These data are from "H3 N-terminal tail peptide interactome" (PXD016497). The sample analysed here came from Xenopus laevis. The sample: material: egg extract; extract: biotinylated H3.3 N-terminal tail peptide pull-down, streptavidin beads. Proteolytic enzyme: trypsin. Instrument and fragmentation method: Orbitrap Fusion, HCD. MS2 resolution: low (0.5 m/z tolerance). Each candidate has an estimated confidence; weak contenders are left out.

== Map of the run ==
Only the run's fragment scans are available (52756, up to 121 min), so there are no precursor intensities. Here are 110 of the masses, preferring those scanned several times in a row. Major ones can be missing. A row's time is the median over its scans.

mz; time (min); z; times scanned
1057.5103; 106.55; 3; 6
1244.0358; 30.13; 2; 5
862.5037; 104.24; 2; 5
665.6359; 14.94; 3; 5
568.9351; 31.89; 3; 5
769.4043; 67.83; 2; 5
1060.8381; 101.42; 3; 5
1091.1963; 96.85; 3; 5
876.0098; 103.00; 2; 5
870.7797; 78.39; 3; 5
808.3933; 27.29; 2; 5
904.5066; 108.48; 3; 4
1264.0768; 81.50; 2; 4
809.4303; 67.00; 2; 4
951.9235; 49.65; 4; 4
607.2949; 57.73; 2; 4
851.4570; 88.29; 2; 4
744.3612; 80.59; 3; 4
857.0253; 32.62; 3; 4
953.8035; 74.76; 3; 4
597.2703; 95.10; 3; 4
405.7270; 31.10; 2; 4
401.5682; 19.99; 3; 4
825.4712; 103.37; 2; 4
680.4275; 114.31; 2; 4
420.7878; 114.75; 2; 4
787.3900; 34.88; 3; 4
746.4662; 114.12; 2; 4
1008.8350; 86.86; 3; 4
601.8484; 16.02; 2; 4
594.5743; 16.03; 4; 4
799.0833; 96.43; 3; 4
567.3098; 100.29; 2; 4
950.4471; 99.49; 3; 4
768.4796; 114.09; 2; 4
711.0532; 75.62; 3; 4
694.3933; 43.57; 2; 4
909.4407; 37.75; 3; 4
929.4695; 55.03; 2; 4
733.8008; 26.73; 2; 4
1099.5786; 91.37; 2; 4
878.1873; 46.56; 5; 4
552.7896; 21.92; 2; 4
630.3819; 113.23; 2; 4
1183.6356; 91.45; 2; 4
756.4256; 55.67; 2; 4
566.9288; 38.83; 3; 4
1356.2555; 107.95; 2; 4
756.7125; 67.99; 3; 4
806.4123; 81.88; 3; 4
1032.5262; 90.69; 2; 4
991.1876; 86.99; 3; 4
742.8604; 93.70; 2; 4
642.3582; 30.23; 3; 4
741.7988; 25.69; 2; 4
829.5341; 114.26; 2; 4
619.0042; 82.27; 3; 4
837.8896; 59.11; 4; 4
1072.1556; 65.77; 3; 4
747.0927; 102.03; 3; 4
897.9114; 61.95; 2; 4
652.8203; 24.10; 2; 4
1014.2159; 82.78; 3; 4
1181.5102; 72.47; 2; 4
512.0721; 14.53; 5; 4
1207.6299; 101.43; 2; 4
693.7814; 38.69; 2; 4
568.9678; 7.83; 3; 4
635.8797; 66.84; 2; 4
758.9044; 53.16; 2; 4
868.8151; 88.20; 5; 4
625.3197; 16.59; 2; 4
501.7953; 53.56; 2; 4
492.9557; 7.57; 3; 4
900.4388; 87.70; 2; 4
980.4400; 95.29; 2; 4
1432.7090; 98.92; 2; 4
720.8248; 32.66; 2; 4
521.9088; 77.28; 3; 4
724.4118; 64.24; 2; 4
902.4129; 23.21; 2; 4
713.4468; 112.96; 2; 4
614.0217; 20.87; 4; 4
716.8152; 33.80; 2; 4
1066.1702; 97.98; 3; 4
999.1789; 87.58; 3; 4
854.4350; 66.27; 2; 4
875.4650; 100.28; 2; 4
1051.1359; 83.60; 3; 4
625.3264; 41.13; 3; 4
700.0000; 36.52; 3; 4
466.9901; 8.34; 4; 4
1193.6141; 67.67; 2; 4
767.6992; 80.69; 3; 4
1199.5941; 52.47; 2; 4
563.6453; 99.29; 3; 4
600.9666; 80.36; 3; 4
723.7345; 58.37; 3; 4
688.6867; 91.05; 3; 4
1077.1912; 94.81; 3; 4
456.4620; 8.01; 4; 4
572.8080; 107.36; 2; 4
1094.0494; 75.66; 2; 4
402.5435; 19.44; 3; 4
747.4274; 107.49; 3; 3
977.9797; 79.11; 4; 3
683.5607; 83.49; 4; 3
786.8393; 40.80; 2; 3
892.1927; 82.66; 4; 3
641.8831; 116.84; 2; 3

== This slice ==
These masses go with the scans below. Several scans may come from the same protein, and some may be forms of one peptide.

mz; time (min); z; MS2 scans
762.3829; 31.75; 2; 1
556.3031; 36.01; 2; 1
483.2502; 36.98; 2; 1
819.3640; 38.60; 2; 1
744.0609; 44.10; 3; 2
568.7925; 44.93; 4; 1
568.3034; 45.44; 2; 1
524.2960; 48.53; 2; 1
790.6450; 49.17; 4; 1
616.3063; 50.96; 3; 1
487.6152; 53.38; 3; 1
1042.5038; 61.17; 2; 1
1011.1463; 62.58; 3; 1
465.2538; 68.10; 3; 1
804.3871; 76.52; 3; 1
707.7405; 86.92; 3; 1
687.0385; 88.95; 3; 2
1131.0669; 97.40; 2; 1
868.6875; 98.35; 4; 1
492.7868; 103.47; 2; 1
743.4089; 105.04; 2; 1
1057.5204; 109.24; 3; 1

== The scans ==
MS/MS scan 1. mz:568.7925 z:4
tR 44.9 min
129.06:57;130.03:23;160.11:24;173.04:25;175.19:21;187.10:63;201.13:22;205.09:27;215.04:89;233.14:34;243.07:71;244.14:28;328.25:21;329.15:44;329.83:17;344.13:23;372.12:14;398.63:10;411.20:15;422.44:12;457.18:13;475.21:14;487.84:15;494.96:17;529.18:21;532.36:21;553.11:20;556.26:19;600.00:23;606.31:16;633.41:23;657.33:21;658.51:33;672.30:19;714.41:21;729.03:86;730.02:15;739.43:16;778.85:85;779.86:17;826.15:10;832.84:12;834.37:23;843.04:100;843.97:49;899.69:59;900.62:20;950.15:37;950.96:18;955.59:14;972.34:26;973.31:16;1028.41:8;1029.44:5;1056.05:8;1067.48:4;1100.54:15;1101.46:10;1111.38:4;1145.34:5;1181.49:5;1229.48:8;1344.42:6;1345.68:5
Sequences that fit:
1. IEMTLEVLNEKEADERPAGK: 99%
From: Myoferlin isoform X1 (myof.L, A0A8J0T9Y7)
What each peak is:
| m/z | ion |
|---|---|
| 129.06 | y1-H2O |
| 187.10 | y2-NH3 or y4^2 |
| 215.04 | a2 |
| 243.07 | b2 |
| 329.15 | y6^2 |
| 372.12 | y4 |
| 422.44 | y8^2 |
| 457.18 | b4-H2O |
| 475.21 | b4 |
| 600.00 | y16^3 |
| 606.31 | y11-H2O^2 |
| 657.33 | y6 |
| 672.30 | y12^2 |
| 729.03 | y13^2 |
| 778.85 | y14^2 |
| 843.04 | y15^2 |
| 899.69 | y16^2 |
| 950.15 | y17^2 |
| 972.34 | y9 |
| 973.31 | y9 13C |
| 1100.54 | y10 |
| 1101.46 | y10 13C |
| 1229.48 | y11 |

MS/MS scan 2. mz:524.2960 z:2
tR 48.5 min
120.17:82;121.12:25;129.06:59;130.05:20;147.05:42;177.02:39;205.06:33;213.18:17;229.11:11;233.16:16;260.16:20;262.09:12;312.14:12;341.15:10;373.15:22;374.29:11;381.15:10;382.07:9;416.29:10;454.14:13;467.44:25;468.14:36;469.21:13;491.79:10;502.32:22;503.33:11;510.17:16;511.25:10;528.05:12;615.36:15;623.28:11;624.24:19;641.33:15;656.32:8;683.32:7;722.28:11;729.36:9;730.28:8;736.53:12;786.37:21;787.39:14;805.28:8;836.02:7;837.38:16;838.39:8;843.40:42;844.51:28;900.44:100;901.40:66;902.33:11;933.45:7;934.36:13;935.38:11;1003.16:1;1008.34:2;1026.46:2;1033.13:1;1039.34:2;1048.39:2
Sequences that fit:
1. FGGGNIELLK: 99%
From: Trifunctional enzyme subunit alpha, mitochondrial (XELAEV_18028315mg, A0A974CZF0)
What each peak is:
| m/z | ion |
|---|---|
| 129.06 | y1-H2O |
| 147.05 | y1 |
| 177.02 | a2 |
| 205.06 | b2 |
| 260.16 | y2 |
| 262.09 | b3 |
| 373.15 | y3 |
| 502.32 | y4 |
| 615.36 | y5 |
| 729.36 | y6 |
| 786.37 | y7 |
| 843.40 | y8 |
| 844.51 | y8 13C |
| 900.44 | y9 |

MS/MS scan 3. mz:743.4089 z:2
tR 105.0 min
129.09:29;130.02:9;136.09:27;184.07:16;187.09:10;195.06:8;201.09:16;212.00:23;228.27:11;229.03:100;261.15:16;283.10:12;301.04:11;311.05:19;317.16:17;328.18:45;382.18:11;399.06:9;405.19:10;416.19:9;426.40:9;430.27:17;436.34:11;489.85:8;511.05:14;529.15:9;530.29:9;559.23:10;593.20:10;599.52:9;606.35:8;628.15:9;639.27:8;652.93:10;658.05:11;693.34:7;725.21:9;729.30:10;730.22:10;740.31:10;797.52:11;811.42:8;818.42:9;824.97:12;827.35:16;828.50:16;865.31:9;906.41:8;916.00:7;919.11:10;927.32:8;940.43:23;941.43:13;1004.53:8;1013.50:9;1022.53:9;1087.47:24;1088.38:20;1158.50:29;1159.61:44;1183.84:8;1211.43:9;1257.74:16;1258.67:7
Sequences that fit:
1. NNVAFLSYFLLGK: 99%
From: Coatomer subunit beta' (copb2.L, A0A8J0V9C2)
What each peak is:
| m/z | ion |
|---|---|
| 129.09 | y1-H2O |
| 136.09 | Y immonium |
| 187.09 | y2-NH3 |
| 201.09 | a2 |
| 212.00 | b2-NH3 |
| 229.03 | b2 |
| 311.05 | b3-NH3 |
| 317.16 | y3 |
| 328.18 | b3 |
| 382.18 | b4-NH3 |
| 399.06 | b4 |
| 430.27 | y4 |
| 529.15 | b5-NH3 |
| 559.23 | y5-H2O |
| 729.30 | b7-NH3 |
| 740.31 | y6 |
| 827.35 | y7 |
| 940.43 | y8 |
| 941.43 | y8 13C |
| 1087.47 | y9 |
| 1088.38 | y9 13C |
| 1158.50 | y10 |
| 1257.74 | y11 |
| 1258.67 | y11 13C |

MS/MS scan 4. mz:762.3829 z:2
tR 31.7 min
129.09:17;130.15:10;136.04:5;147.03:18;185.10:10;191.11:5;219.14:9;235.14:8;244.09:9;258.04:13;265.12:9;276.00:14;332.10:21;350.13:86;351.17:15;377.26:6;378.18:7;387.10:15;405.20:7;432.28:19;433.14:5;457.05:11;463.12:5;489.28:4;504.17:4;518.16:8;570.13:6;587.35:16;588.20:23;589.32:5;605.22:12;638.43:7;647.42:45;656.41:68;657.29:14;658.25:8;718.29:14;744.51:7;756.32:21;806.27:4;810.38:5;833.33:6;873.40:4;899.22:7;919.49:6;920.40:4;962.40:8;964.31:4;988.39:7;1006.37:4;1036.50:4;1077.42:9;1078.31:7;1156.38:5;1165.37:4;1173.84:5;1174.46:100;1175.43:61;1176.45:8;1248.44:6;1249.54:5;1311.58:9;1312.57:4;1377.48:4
Sequences that fit:
1. LVHPDEDISLEEK: 99%
From: BUB3-interacting and GLEBS motif-containing protein ZNF207 (znf207, Q7ZXV8)
What each peak is:
| m/z | ion |
|---|---|
| 129.09 | y1-H2O |
| 147.03 | y1 |
| 185.10 | a2 |
| 258.04 | y2-H2O |
| 276.00 | y2 |
| 332.10 | b3-H2O |
| 350.13 | b3 |
| 351.17 | b3 13C |
| 387.10 | y3-H2O |
| 405.20 | y3 |
| 518.16 | y4 |
| 588.20 | y5-NH3 or y10^2 |
| 605.22 | y5 |
| 647.42 | y11-H2O^2 |
| 656.41 | y11^2 |
| 718.29 | y6 |
| 806.27 | b7 |
| 833.33 | y7 |
| 919.49 | b8 |
| 920.40 | b8 13C |
| 962.40 | y8 |
| 988.39 | b9-H2O |
| 1006.37 | b9 |
| 1077.42 | y9 |
| 1078.31 | y9 13C |
| 1156.38 | y10-H2O |
| 1174.46 | y10 |
| 1175.43 | y10 13C |
| 1248.44 | b11 |
| 1249.54 | b11 13C |
| 1311.58 | y11 |
| 1312.57 | y11 13C |
| 1377.48 | b12 |

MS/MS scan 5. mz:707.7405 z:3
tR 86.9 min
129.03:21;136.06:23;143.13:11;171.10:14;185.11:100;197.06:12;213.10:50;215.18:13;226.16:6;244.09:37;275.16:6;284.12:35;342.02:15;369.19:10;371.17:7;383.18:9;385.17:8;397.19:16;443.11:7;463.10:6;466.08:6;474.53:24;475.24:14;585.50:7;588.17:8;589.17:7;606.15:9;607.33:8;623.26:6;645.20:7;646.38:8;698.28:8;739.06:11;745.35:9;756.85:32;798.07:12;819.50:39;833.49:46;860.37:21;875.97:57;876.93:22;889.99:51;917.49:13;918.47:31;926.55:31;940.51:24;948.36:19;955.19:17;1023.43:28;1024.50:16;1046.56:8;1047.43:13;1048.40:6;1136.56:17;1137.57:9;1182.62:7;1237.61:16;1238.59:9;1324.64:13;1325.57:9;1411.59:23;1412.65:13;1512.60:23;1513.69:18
Sequences that fit:
1. VILGLITSSTLYDVEELKK: 99%
From: Annexin (anxa4.L, Q90X16)
What each peak is:
| m/z | ion |
|---|---|
| 129.03 | y1-H2O |
| 136.06 | Y immonium |
| 185.11 | a2 |
| 213.10 | b2 |
| 275.16 | y2 |
| 371.17 | y3-NH3 |
| 383.18 | b4 |
| 443.11 | b9^2 |
| 646.38 | y5 |
| 745.35 | y6 |
| 756.85 | y13^2 |
| 860.37 | y7 |
| 955.19 | y17^2 |
| 1023.43 | y8 |
| 1024.50 | y8 13C |
| 1136.56 | y9 |
| 1137.57 | y9 13C |
| 1237.61 | y10 |
| 1238.59 | y10 13C |
| 1324.64 | y11 |
| 1325.57 | y11 13C |
| 1411.59 | y12 |
| 1412.65 | y12 13C |
| 1512.60 | y13 |
| 1513.69 | y13 13C |

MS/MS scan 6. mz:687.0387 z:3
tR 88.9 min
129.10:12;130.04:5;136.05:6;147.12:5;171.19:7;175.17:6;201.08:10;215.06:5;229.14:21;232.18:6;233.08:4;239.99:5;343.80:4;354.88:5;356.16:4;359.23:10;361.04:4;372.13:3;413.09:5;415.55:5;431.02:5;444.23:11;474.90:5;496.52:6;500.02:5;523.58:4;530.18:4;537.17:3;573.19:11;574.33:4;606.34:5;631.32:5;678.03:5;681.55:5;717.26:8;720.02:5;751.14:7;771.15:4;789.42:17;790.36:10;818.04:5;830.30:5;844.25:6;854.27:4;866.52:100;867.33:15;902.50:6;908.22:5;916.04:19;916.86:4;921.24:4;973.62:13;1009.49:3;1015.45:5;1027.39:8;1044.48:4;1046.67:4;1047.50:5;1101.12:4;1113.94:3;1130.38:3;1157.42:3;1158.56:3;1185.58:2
Sequences that fit:
1. IDVPANRYDLLCIEGLVR: 99%
From: Phenylalanine--tRNA ligase beta subunit (farsb.L, Q7T0M8)
What each peak is:
| m/z | ion |
|---|---|
| 136.05 | Y immonium |
| 175.17 | y1 |
| 201.08 | a2 |
| 229.14 | b2 |
| 444.23 | y4 |
| 573.19 | y5 |
| 574.33 | y5 13C |
| 789.42 | y7 |
| 790.36 | y7 13C |
| 818.04 | y14^2 |
| 866.52 | y15^2 |
| 902.50 | y8 |
| 916.04 | y16^2 |
| 973.62 | y17^2 |
| 1015.45 | y9 |
| 1027.39 | b9-NH3 |
| 1044.48 | b9 |

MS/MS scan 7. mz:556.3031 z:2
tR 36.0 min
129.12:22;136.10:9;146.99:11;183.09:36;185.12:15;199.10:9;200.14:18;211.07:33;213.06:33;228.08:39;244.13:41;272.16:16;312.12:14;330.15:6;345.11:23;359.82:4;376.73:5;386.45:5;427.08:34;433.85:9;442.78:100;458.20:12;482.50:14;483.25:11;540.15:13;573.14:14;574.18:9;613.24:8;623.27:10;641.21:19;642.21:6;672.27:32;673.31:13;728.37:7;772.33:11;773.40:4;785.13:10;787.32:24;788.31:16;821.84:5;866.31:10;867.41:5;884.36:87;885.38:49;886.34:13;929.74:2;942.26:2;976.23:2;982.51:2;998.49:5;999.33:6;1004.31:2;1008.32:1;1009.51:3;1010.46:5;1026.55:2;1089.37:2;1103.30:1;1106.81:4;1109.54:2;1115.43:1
Sequences that fit:
1. LNPDVDITPK: 99%
From: Myoferlin isoform X1 (myof.L, A0A8J0T9Y7)
What each peak is:
| m/z | ion |
|---|---|
| 146.99 | y1 |
| 200.14 | a2 |
| 211.07 | b2-NH3 |
| 228.08 | b2 |
| 244.13 | y2 |
| 345.11 | y3 |
| 433.85 | y8-H2O^2 |
| 442.78 | y8^2 |
| 458.20 | y4 |
| 573.14 | y5 |
| 672.27 | y6 |
| 673.31 | y6 13C |
| 787.32 | y7 |
| 788.31 | y7 13C |
| 866.31 | y8-H2O |
| 884.36 | y8 |
| 885.38 | y8 13C |
| 998.49 | y9 |

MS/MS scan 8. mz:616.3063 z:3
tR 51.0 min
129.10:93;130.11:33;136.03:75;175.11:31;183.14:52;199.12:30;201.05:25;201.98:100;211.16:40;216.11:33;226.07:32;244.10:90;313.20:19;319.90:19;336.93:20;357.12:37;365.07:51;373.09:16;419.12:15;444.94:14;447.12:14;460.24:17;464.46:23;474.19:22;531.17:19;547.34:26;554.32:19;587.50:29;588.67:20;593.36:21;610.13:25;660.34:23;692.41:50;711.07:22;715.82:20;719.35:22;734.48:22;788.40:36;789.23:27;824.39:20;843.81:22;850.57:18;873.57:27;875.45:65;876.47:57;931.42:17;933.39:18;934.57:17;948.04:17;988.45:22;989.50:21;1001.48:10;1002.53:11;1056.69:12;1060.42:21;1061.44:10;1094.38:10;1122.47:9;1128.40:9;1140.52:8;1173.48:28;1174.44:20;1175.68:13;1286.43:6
Sequences that fit:
1. SNYVPLLDDDDVKEPK: 99%
From: Microtubule-associated protein (XELAEV_18030528mg, A0A974HEU8)
What each peak is:
| m/z | ion |
|---|---|
| 129.10 | y1-H2O |
| 136.03 | Y immonium |
| 183.14 | b3^2 |
| 201.98 | b2 |
| 226.07 | y2-H2O |
| 244.10 | y2 |
| 365.07 | b3 |
| 373.09 | y3 |
| 447.12 | b4-NH3 |
| 531.17 | y9^2 |
| 587.50 | y10^2 or y15^3 |
| 692.41 | y12^2 |
| 1060.42 | y9 |
| 1061.44 | y9 13C |
| 1173.48 | y10 |
| 1174.44 | y10 13C |
| 1286.43 | y11 |

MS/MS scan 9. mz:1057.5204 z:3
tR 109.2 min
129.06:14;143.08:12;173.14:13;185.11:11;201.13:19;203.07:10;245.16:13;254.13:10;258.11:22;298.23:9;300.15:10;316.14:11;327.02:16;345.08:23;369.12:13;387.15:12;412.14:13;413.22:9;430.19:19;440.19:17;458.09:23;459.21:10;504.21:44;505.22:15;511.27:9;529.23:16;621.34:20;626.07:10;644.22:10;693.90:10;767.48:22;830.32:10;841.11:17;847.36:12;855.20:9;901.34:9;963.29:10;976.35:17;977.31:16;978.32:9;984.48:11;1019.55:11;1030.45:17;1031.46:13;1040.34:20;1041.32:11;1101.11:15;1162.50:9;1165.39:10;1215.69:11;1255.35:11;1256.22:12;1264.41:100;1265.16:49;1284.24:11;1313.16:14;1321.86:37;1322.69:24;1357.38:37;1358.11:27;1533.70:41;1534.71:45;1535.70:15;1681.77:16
Sequences that fit:
1. AADSLADPTEYENLFPGLKEAYAAEPFLK: 90%
From: Coatomer subunit beta' (copb2.L, A0A8J0V9C2)
What each peak is:
| m/z | ion |
|---|---|
| 129.06 | y1-H2O |
| 143.08 | b2 |
| 258.11 | b3 |
| 327.02 | b4-H2O |
| 345.08 | b4 |
| 430.19 | a5 |
| 440.19 | b5-H2O |
| 458.09 | b5 |
| 459.21 | b5 13C |
| 504.21 | y4 |
| 505.22 | y4 13C |
| 511.27 | b6-H2O |
| 529.23 | b6 |
| 644.22 | b7 |
| 767.48 | y14^2 |
| 841.11 | y15^2 |
| 1165.39 | y20^2 |
| 1215.69 | y21^2 |
| 1264.41 | y22^2 |
| 1321.86 | y23^2 |
| 1357.38 | y24^2 |
| 1533.70 | y14 |
| 1534.71 | y14 13C |

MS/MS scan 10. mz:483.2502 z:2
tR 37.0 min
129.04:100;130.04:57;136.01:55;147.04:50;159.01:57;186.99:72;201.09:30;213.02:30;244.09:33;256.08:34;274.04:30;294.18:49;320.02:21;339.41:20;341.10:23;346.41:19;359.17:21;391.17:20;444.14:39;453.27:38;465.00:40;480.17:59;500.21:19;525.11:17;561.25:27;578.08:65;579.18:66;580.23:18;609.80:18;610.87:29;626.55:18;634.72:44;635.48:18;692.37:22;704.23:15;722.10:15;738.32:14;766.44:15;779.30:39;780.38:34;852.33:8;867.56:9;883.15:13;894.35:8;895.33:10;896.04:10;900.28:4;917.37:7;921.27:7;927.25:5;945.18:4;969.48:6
Sequences that fit:
1. ADSLVGEFK: 99%
From: Myoferlin isoform X1 (myof.L, A0A8J0T9Y7)
What each peak is:
| m/z | ion |
|---|---|
| 129.04 | y1-H2O |
| 147.04 | y1 |
| 159.01 | a2 |
| 186.99 | b2 |
| 256.08 | b3-H2O |
| 274.04 | b3 |
| 294.18 | y2 |
| 359.17 | a4 |
| 480.17 | y4 |
| 525.11 | b6-H2O |
| 561.25 | y5-H2O |
| 579.18 | y5 |
| 580.23 | y5 13C |
| 692.37 | y6 |
| 779.30 | y7 |
| 894.35 | y8 |

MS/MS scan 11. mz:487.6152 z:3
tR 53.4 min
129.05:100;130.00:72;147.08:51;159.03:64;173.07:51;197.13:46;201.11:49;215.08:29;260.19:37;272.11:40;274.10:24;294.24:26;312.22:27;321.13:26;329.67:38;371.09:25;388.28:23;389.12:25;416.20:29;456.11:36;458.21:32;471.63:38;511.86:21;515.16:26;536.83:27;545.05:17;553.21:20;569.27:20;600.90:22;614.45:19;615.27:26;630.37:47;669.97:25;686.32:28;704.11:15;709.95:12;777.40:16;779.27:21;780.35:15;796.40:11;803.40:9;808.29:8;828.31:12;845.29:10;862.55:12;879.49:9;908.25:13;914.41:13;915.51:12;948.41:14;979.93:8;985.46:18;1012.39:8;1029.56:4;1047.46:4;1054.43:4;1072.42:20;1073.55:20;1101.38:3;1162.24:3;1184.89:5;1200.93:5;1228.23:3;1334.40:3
Sequences that fit:
1. TSTVSADLANLLKK: 98%
From: Calcineurin-binding protein cabin-1 (cabin1.L, A0A1L8I0F0)
What each peak is:
| m/z | ion |
|---|---|
| 129.05 | y1-H2O |
| 147.08 | y1 |
| 272.11 | b3-H2O |
| 371.09 | b4-H2O or y3-NH3 |
| 388.28 | y3 or b8^2 |
| 389.12 | b4 |
| 458.21 | y8^2 or b5-H2O |
| 471.63 | b10-H2O^2 |
| 536.83 | y10^2 |
| 615.27 | y5 |
| 686.32 | y6 |
| 828.31 | b9-H2O |
| 914.41 | y8 |
| 985.46 | y9 |
| 1054.43 | y10-H2O |
| 1072.42 | y10 |

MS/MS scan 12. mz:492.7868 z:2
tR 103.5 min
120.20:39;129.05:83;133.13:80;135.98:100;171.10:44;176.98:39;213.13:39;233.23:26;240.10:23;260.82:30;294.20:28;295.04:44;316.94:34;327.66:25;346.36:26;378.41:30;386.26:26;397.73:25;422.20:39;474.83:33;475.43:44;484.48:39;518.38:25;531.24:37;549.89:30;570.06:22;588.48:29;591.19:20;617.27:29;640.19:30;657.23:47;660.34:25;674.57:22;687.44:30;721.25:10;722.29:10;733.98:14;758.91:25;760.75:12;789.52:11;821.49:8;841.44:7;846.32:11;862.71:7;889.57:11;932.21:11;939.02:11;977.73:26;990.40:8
Sequences that fit: unknown

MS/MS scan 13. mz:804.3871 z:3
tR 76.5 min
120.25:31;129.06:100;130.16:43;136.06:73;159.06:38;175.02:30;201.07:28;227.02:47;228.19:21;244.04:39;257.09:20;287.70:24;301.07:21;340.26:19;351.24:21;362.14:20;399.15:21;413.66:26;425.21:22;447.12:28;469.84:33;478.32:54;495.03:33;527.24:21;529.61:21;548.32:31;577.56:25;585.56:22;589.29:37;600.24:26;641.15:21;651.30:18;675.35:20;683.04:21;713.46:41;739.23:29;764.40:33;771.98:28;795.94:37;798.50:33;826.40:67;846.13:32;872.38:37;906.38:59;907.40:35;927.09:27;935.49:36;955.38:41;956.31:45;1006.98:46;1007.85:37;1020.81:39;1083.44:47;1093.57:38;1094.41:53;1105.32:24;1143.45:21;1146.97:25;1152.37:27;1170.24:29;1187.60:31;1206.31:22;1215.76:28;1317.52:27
Sequences that fit:
1. RLEQWLEQSFSTGDWTSNAR: 99%
From: Methionine--tRNA ligase, cytoplasmic (mars1, Q6PF21)
What each peak is:
| m/z | ion |
|---|---|
| 120.25 | F immonium |
| 129.06 | a1 |
| 159.06 | W immonium |
| 175.02 | y1 |
| 399.15 | b3 |
| 413.66 | b6^2 |
| 425.21 | y7^2 |
| 447.12 | y4 |
| 478.32 | b7^2 |
| 527.24 | b4 |
| 548.32 | y5 |
| 713.46 | b5 |
| 798.50 | precursor-H2O^3 |
| 826.40 | b6 |
| 906.38 | y8 |
| 907.40 | y8 13C |
| 955.38 | b7 |
| 1006.98 | y17^2 |
| 1083.44 | b8 or b18^2 |
| 1094.41 | y10 |
| 1317.52 | b10 |

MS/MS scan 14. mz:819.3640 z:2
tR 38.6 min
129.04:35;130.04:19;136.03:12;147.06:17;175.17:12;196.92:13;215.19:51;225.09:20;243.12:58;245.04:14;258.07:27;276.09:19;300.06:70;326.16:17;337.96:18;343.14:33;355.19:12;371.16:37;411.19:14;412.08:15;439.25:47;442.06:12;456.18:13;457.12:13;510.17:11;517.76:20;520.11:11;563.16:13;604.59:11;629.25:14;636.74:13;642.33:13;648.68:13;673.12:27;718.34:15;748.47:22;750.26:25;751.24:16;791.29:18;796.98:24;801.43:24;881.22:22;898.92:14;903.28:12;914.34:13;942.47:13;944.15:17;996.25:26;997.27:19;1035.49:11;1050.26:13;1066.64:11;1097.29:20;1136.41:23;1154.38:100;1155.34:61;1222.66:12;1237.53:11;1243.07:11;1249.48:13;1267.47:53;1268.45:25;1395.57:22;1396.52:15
Sequences that fit:
1. LEGALGTDMTEDEEK: 99%
From: Myoferlin isoform X1 (myof.L, A0A8J0T9Y7)
What each peak is:
| m/z | ion |
|---|---|
| 129.04 | y1-H2O |
| 147.06 | y1 |
| 215.19 | a2 |
| 225.09 | b2-H2O |
| 243.12 | b2 |
| 258.07 | y2-H2O |
| 276.09 | y2 |
| 300.06 | b3 |
| 343.14 | a4 |
| 371.16 | b4 |
| 456.18 | a5 |
| 520.11 | y4 |
| 642.33 | b7 |
| 750.26 | y6 |
| 881.22 | y7 |
| 996.25 | y8 |
| 997.27 | y8 13C |
| 1097.29 | y9 |
| 1136.41 | y10-H2O |
| 1154.38 | y10 |
| 1155.34 | y10 13C |
| 1249.48 | y11-H2O |
| 1267.47 | y11 |
| 1268.45 | y11 13C |
| 1395.57 | y13 |
| 1396.52 | y13 13C |

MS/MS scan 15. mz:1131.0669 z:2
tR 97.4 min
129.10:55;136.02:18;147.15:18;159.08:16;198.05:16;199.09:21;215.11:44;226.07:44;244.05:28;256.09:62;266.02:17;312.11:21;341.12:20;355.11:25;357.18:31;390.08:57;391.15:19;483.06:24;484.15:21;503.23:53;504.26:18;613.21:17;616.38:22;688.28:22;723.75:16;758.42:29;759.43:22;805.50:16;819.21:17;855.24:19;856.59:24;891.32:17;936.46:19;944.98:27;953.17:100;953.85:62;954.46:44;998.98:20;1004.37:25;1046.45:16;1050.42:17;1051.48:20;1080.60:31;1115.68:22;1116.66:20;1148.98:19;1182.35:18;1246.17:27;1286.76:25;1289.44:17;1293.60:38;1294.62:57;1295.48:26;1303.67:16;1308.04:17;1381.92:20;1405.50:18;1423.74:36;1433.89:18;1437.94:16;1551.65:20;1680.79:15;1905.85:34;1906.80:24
Sequences that fit:
1. AALTPQEQEGWEYAALIGWK: 90%
From: Myoferlin isoform X1 (myof.L, A0A8J0T9Y7)
What each peak is:
| m/z | ion |
|---|---|
| 129.10 | y1-H2O |
| 136.02 | Y immonium |
| 147.15 | y1 |
| 159.08 | W immonium |
| 256.09 | b3 |
| 357.18 | b4 |
| 390.08 | y3 |
| 391.15 | y3 13C |
| 503.23 | y4 |
| 504.26 | y4 13C |
| 616.38 | y5 |
| 758.42 | y7 |
| 953.17 | y16^2 |
| 1050.42 | y9 |
| 1293.60 | y11 |

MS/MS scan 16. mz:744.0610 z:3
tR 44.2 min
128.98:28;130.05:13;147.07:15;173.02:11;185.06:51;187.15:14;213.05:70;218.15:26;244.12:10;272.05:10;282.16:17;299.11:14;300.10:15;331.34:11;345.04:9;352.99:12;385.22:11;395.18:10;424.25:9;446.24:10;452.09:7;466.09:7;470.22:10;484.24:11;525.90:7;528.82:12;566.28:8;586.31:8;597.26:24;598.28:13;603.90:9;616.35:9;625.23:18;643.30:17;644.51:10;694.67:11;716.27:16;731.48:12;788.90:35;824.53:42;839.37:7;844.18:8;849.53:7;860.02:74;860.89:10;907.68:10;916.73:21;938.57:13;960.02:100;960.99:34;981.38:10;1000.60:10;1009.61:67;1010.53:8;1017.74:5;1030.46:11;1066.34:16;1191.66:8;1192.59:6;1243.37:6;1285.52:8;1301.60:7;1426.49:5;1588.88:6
Sequences that fit:
1. VLVSLAAGGRDQSSTVNEDLAK: 99%
From: Annexin (anxa4.L, Q90X16)
What each peak is:
| m/z | ion |
|---|---|
| 128.98 | y1-H2O |
| 147.07 | y1 |
| 185.06 | a2 |
| 213.05 | b2 |
| 218.15 | y2 |
| 331.34 | y3 |
| 446.24 | y4 |
| 484.24 | a5 |
| 788.90 | y15^2 |
| 824.53 | y16^2 |
| 860.02 | y17^2 |
| 907.68 | y18-H2O^2 or b10-NH3 |
| 916.73 | y18^2 |
| 960.02 | y19^2 |
| 1000.60 | y20-H2O^2 |
| 1009.61 | y20^2 |
| 1066.34 | y21^2 |
| 1191.66 | y11 |
| 1192.59 | y11 13C |

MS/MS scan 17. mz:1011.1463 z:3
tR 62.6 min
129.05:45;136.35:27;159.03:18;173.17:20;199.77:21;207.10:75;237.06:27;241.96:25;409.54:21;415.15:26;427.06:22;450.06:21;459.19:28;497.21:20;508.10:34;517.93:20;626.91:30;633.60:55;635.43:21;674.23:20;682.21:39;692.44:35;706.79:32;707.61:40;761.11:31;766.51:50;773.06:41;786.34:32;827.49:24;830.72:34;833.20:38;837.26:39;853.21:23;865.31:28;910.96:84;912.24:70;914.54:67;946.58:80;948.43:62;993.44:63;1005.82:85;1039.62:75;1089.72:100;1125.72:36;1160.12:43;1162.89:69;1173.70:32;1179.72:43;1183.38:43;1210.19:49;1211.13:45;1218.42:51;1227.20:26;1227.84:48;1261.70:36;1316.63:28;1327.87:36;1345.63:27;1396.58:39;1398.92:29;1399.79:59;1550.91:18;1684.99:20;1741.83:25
Sequences that fit:
1. SFGSAQEFVWAHDSSEYAIRESNSVVK selected as M+1: 90%
From: Coatomer subunit beta' (copb2.L, A0A8J0V9C2)
What each peak is:
| m/z | ion |
|---|---|
| 136.35 | Y immonium |
| 159.03 | W immonium |
| 173.17 | y3^2 |
| 207.10 | a2 |
| 517.93 | y14-H2O^3 |
| 633.60 | y6 |
| 707.61 | b7 |
| 910.96 | y16^2 |
| 946.58 | y17^2 |
| 1039.62 | y18^2 |
| 1162.89 | y20^2 |
| 1227.20 | y21^2 |
| 1398.92 | y25^2 |
| 1550.91 | y14-H2O |

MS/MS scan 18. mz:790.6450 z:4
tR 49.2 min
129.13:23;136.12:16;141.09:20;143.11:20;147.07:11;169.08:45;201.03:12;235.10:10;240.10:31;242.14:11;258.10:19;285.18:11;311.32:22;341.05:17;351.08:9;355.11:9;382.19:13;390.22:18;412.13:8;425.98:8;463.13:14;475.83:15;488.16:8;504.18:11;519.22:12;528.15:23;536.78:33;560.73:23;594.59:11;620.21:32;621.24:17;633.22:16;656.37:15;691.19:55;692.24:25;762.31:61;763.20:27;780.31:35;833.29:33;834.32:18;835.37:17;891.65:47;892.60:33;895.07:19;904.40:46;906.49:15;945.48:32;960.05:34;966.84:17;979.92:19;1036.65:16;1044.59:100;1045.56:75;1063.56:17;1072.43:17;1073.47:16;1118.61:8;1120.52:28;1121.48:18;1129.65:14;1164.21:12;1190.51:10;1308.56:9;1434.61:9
Sequences that fit:
1. AVPHVEFPQDIQAKPETAEPAAAAATENEK: 99%
From: Microtubule-associated protein (XELAEV_18030528mg, A0A974HEU8)
What each peak is:
| m/z | ion |
|---|---|
| 129.13 | y1-H2O |
| 143.11 | a2 |
| 147.07 | y1 |
| 240.10 | a3 |
| 258.10 | y2-H2O |
| 390.22 | y3 |
| 488.16 | y10^2 |
| 504.18 | b5 |
| 519.22 | y4 |
| 536.78 | y11^2 |
| 560.73 | b10^2 |
| 620.21 | y5 |
| 621.24 | y5 13C |
| 633.22 | b6 |
| 691.19 | y6 |
| 692.24 | y6 13C |
| 762.31 | y7 |
| 763.20 | y7 13C |
| 780.31 | b7 |
| 833.29 | y8 |
| 834.32 | y8 13C |
| 904.40 | y9 |
| 979.92 | b18^2 |
| 1044.59 | b19^2 |
| 1072.43 | y11 |
| 1120.52 | b10 |
| 1121.48 | b10 13C |
| 1164.21 | b22^2 |
| 1190.51 | y23^2 or b23-H2O^2 |

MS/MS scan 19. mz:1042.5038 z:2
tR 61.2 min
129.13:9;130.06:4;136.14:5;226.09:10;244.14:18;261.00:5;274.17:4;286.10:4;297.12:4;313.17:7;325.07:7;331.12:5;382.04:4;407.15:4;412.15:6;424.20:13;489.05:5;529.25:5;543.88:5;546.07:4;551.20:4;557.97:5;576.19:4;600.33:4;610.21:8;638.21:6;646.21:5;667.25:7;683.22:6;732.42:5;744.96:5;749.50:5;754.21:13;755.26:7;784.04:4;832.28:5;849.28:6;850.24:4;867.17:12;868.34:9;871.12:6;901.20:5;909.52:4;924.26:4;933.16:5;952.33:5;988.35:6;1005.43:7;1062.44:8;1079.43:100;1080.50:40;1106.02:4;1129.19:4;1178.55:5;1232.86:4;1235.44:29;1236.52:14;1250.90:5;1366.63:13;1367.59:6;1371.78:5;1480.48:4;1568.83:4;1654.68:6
Sequences that fit:
1. GVSVSSSNMGVPDISGSVYNK: 99%
From: Ubiquitin-associated protein 2 isoform X1 (ubap2.S, A0A8J0U316)
What each peak is:
| m/z | ion |
|---|---|
| 129.13 | a2 or y1-H2O |
| 136.14 | Y immonium |
| 226.09 | b3-H2O |
| 244.14 | b3 |
| 261.00 | y2 |
| 325.07 | b4-H2O |
| 407.15 | y3-NH3 |
| 412.15 | b5-H2O |
| 424.20 | y3 |
| 489.05 | a6 |
| 576.19 | a7 |
| 610.21 | y5 |
| 667.25 | y6 |
| 754.21 | y7 |
| 755.26 | y7 13C |
| 832.28 | b9-NH3 |
| 867.17 | y8 |
| 868.34 | y8 13C |
| 988.35 | b11-NH3 |
| 1005.43 | b11 |
| 1062.44 | y10-NH3 |
| 1079.43 | y10 |
| 1080.50 | y10 13C |
| 1178.55 | y11 |
| 1235.44 | y12 |
| 1236.52 | y12 13C |
| 1366.63 | y13 |
| 1367.59 | y13 13C |
| 1480.48 | y14 |
| 1654.68 | y16 |

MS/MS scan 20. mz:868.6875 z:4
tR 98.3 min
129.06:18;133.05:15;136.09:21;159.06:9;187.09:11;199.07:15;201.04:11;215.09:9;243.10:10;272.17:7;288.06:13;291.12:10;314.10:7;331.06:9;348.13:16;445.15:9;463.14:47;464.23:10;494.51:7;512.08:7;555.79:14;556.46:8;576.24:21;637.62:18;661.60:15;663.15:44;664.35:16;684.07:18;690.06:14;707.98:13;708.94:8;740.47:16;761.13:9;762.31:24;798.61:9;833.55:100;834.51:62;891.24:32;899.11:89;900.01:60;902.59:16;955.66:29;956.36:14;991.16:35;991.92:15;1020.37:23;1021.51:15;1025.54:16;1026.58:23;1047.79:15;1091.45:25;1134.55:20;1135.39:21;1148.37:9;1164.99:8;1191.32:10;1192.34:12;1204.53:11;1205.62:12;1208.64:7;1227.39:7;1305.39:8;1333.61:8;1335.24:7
Sequences that fit:
1. TIGAKPVAHIDQFTADMLASAELAEEVSLN[+0.9840]GSGK: 98%
From: T-complex protein 1 subunit delta (cct4.L, Q6GN66)
What each peak is:
| m/z | ion |
|---|---|
| 129.06 | y1-H2O |
| 187.09 | a2 |
| 215.09 | b2 |
| 272.17 | b3 |
| 291.12 | y3 |
| 331.06 | y4-NH3 |
| 348.13 | y4 |
| 445.15 | y5-H2O |
| 463.14 | y5 |
| 464.23 | y5 13C |
| 576.24 | y6 |
| 663.15 | y7 |
| 664.35 | y7 13C |
| 690.06 | b13^2 or b20^3 |
| 740.47 | b14^2 |
| 762.31 | y8 |
| 833.55 | b16^2 |
| 891.24 | y9 |
| 899.11 | b17^2 |
| 955.66 | b18^2 |
| 991.16 | b19^2 |
| 1020.37 | y10 |
| 1021.51 | y10 13C |
| 1025.54 | b20-H2O^2 |
| 1047.79 | y21^2 |
| 1091.45 | y11 |
| 1134.55 | b22^2 |
| 1191.32 | b23^2 |
| 1204.53 | y12 |
| 1333.61 | y13 |

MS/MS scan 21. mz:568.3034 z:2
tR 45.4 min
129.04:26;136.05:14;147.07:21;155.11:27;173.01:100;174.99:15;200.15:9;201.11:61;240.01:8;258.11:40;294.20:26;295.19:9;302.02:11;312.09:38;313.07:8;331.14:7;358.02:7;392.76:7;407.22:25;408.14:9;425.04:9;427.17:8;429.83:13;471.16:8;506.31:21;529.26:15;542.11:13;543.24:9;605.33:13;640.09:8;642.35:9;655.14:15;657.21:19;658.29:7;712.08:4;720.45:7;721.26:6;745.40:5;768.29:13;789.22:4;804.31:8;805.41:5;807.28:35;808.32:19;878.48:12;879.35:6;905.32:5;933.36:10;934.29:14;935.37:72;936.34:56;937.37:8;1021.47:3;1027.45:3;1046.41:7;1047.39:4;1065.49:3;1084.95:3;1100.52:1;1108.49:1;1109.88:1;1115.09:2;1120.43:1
Sequences that fit:
1. AEGASDVVLFK: 99%
From: Phenylalanine--tRNA ligase beta subunit (farsb.L, Q7T0M8)
What each peak is:
| m/z | ion |
|---|---|
| 129.04 | y1-H2O |
| 147.07 | y1 |
| 173.01 | a2 |
| 201.11 | b2 |
| 240.01 | b3-H2O |
| 258.11 | b3 |
| 294.20 | y2 |
| 407.22 | y3 |
| 408.14 | y3 13C |
| 506.31 | y4 |
| 605.33 | y5 |
| 720.45 | y6 |
| 807.28 | y7 |
| 808.32 | y7 13C |
| 878.48 | y8 |
| 879.35 | y8 13C |
| 935.37 | y9 |
| 1046.41 | y10-H2O |
| 1047.39 | y10-H2O 13C |

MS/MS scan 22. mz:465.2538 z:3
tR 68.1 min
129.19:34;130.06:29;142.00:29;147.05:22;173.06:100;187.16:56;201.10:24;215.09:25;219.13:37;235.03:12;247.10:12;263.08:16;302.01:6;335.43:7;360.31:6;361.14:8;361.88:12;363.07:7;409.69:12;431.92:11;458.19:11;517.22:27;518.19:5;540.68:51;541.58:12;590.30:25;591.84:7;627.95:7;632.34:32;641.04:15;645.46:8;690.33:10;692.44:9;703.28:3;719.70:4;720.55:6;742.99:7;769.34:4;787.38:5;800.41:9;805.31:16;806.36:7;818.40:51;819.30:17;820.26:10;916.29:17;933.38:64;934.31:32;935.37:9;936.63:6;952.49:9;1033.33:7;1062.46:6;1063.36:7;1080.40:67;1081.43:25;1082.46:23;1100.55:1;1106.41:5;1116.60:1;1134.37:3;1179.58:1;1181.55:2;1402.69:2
Sequences that fit:
1. LTVFDWDRLTK: 99%
From: Myoferlin isoform X1 (myof.L, A0A8J0T9Y7)
What each peak is:
| m/z | ion |
|---|---|
| 129.19 | y1-H2O |
| 147.05 | y1 |
| 187.16 | a2 |
| 215.09 | b2 |
| 361.14 | y3 |
| 409.69 | y6^2 |
| 458.19 | y7-H2O^2 |
| 517.22 | y4 or b8^2 |
| 540.68 | y8^2 |
| 590.30 | y9^2 |
| 632.34 | y5 |
| 641.04 | y10^2 |
| 800.41 | y6-H2O |
| 818.40 | y6 |
| 819.30 | y6 13C |
| 933.38 | y7 |
| 934.31 | y7 13C |
| 1033.33 | b8 |
| 1062.46 | y8-H2O |
| 1080.40 | y8 |
| 1081.43 | y8 13C |
| 1179.58 | y9 |

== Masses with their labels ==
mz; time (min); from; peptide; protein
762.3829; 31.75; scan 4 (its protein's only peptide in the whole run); LVHPDEDISLEEK; znf207 (rests on one peptide)
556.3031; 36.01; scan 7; LNPDVDITPK; myof.L
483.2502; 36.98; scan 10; ADSLVGEFK; myof.L
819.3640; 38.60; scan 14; LEGALGTDMTEDEEK; myof.L
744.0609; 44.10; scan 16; VLVSLAAGGRDQSSTVNEDLAK; anxa4.L
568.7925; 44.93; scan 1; IEMTLEVLNEKEADERPAGK; myof.L
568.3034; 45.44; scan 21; AEGASDVVLFK; farsb.L
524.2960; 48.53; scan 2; FGGGNIELLK; Trifunctional enzyme subunit alpha, mitochondrial (A0A974CZF0)
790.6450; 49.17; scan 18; AVPHVEFPQDIQAKPETAEPAAAAATENEK; Microtubule-associated protein (A0A974HEU8)
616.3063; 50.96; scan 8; SNYVPLLDDDDVKEPK; Microtubule-associated protein (A0A974HEU8)
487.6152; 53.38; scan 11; TSTVSADLANLLKK; cabin1.L
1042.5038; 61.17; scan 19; GVSVSSSNMGVPDISGSVYNK; ubap2.S
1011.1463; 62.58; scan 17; SFGSAQEFVWAHDSSEYAIRESNSVVK selected as M+1; copb2.L
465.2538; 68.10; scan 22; LTVFDWDRLTK; myof.L
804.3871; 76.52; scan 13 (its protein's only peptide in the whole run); RLEQWLEQSFSTGDWTSNAR; mars1 (rests on one peptide)
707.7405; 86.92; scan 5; VILGLITSSTLYDVEELKK; anxa4.L
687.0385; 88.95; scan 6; IDVPANRYDLLCIEGLVR; farsb.L
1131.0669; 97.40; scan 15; AALTPQEQEGWEYAALIGWK; myof.L
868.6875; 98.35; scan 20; TIGAKPVAHIDQFTADMLASAELAEEVSLN[+0.9840]GSGK; cct4.L
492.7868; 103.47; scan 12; unassigned; -
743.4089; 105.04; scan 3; NNVAFLSYFLLGK; copb2.L
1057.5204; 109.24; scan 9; AADSLADPTEYENLFPGLKEAYAAEPFLK; copb2.L

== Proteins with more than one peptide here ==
- Scans 1, 7, 10, 14, 15 and 22: 6 peptides of Myoferlin isoform X1 (myof.L, A0A8J0T9Y7). These scans cover residues 272-280, 439-449, 1040-1059, 1093-1107, 1235-1244 and 1991-2010 of its 2086 residues.
- Scans 3, 9 and 17: 3 peptides of Coatomer subunit beta' (copb2.L, A0A8J0V9C2). These scans cover residues 387-413, 725-737 and 784-812 of its 920 residues.
- Scans 5 and 16: 2 peptides of Annexin (anxa4.L, Q90X16). These scans cover residues 81-99 and 153-174 of its 321 residues.
- Scans 6 and 21: 2 peptides of Phenylalanine--tRNA ligase beta subunit (farsb.L, Q7T0M8). These scans cover residues 54-82 of its 588 residues.
- Scans 8 and 18: 2 peptides of Microtubule-associated protein (XELAEV_18030528mg, A0A974HEU8). These scans cover residues 49-64 and 701-730 of its 1234 residues.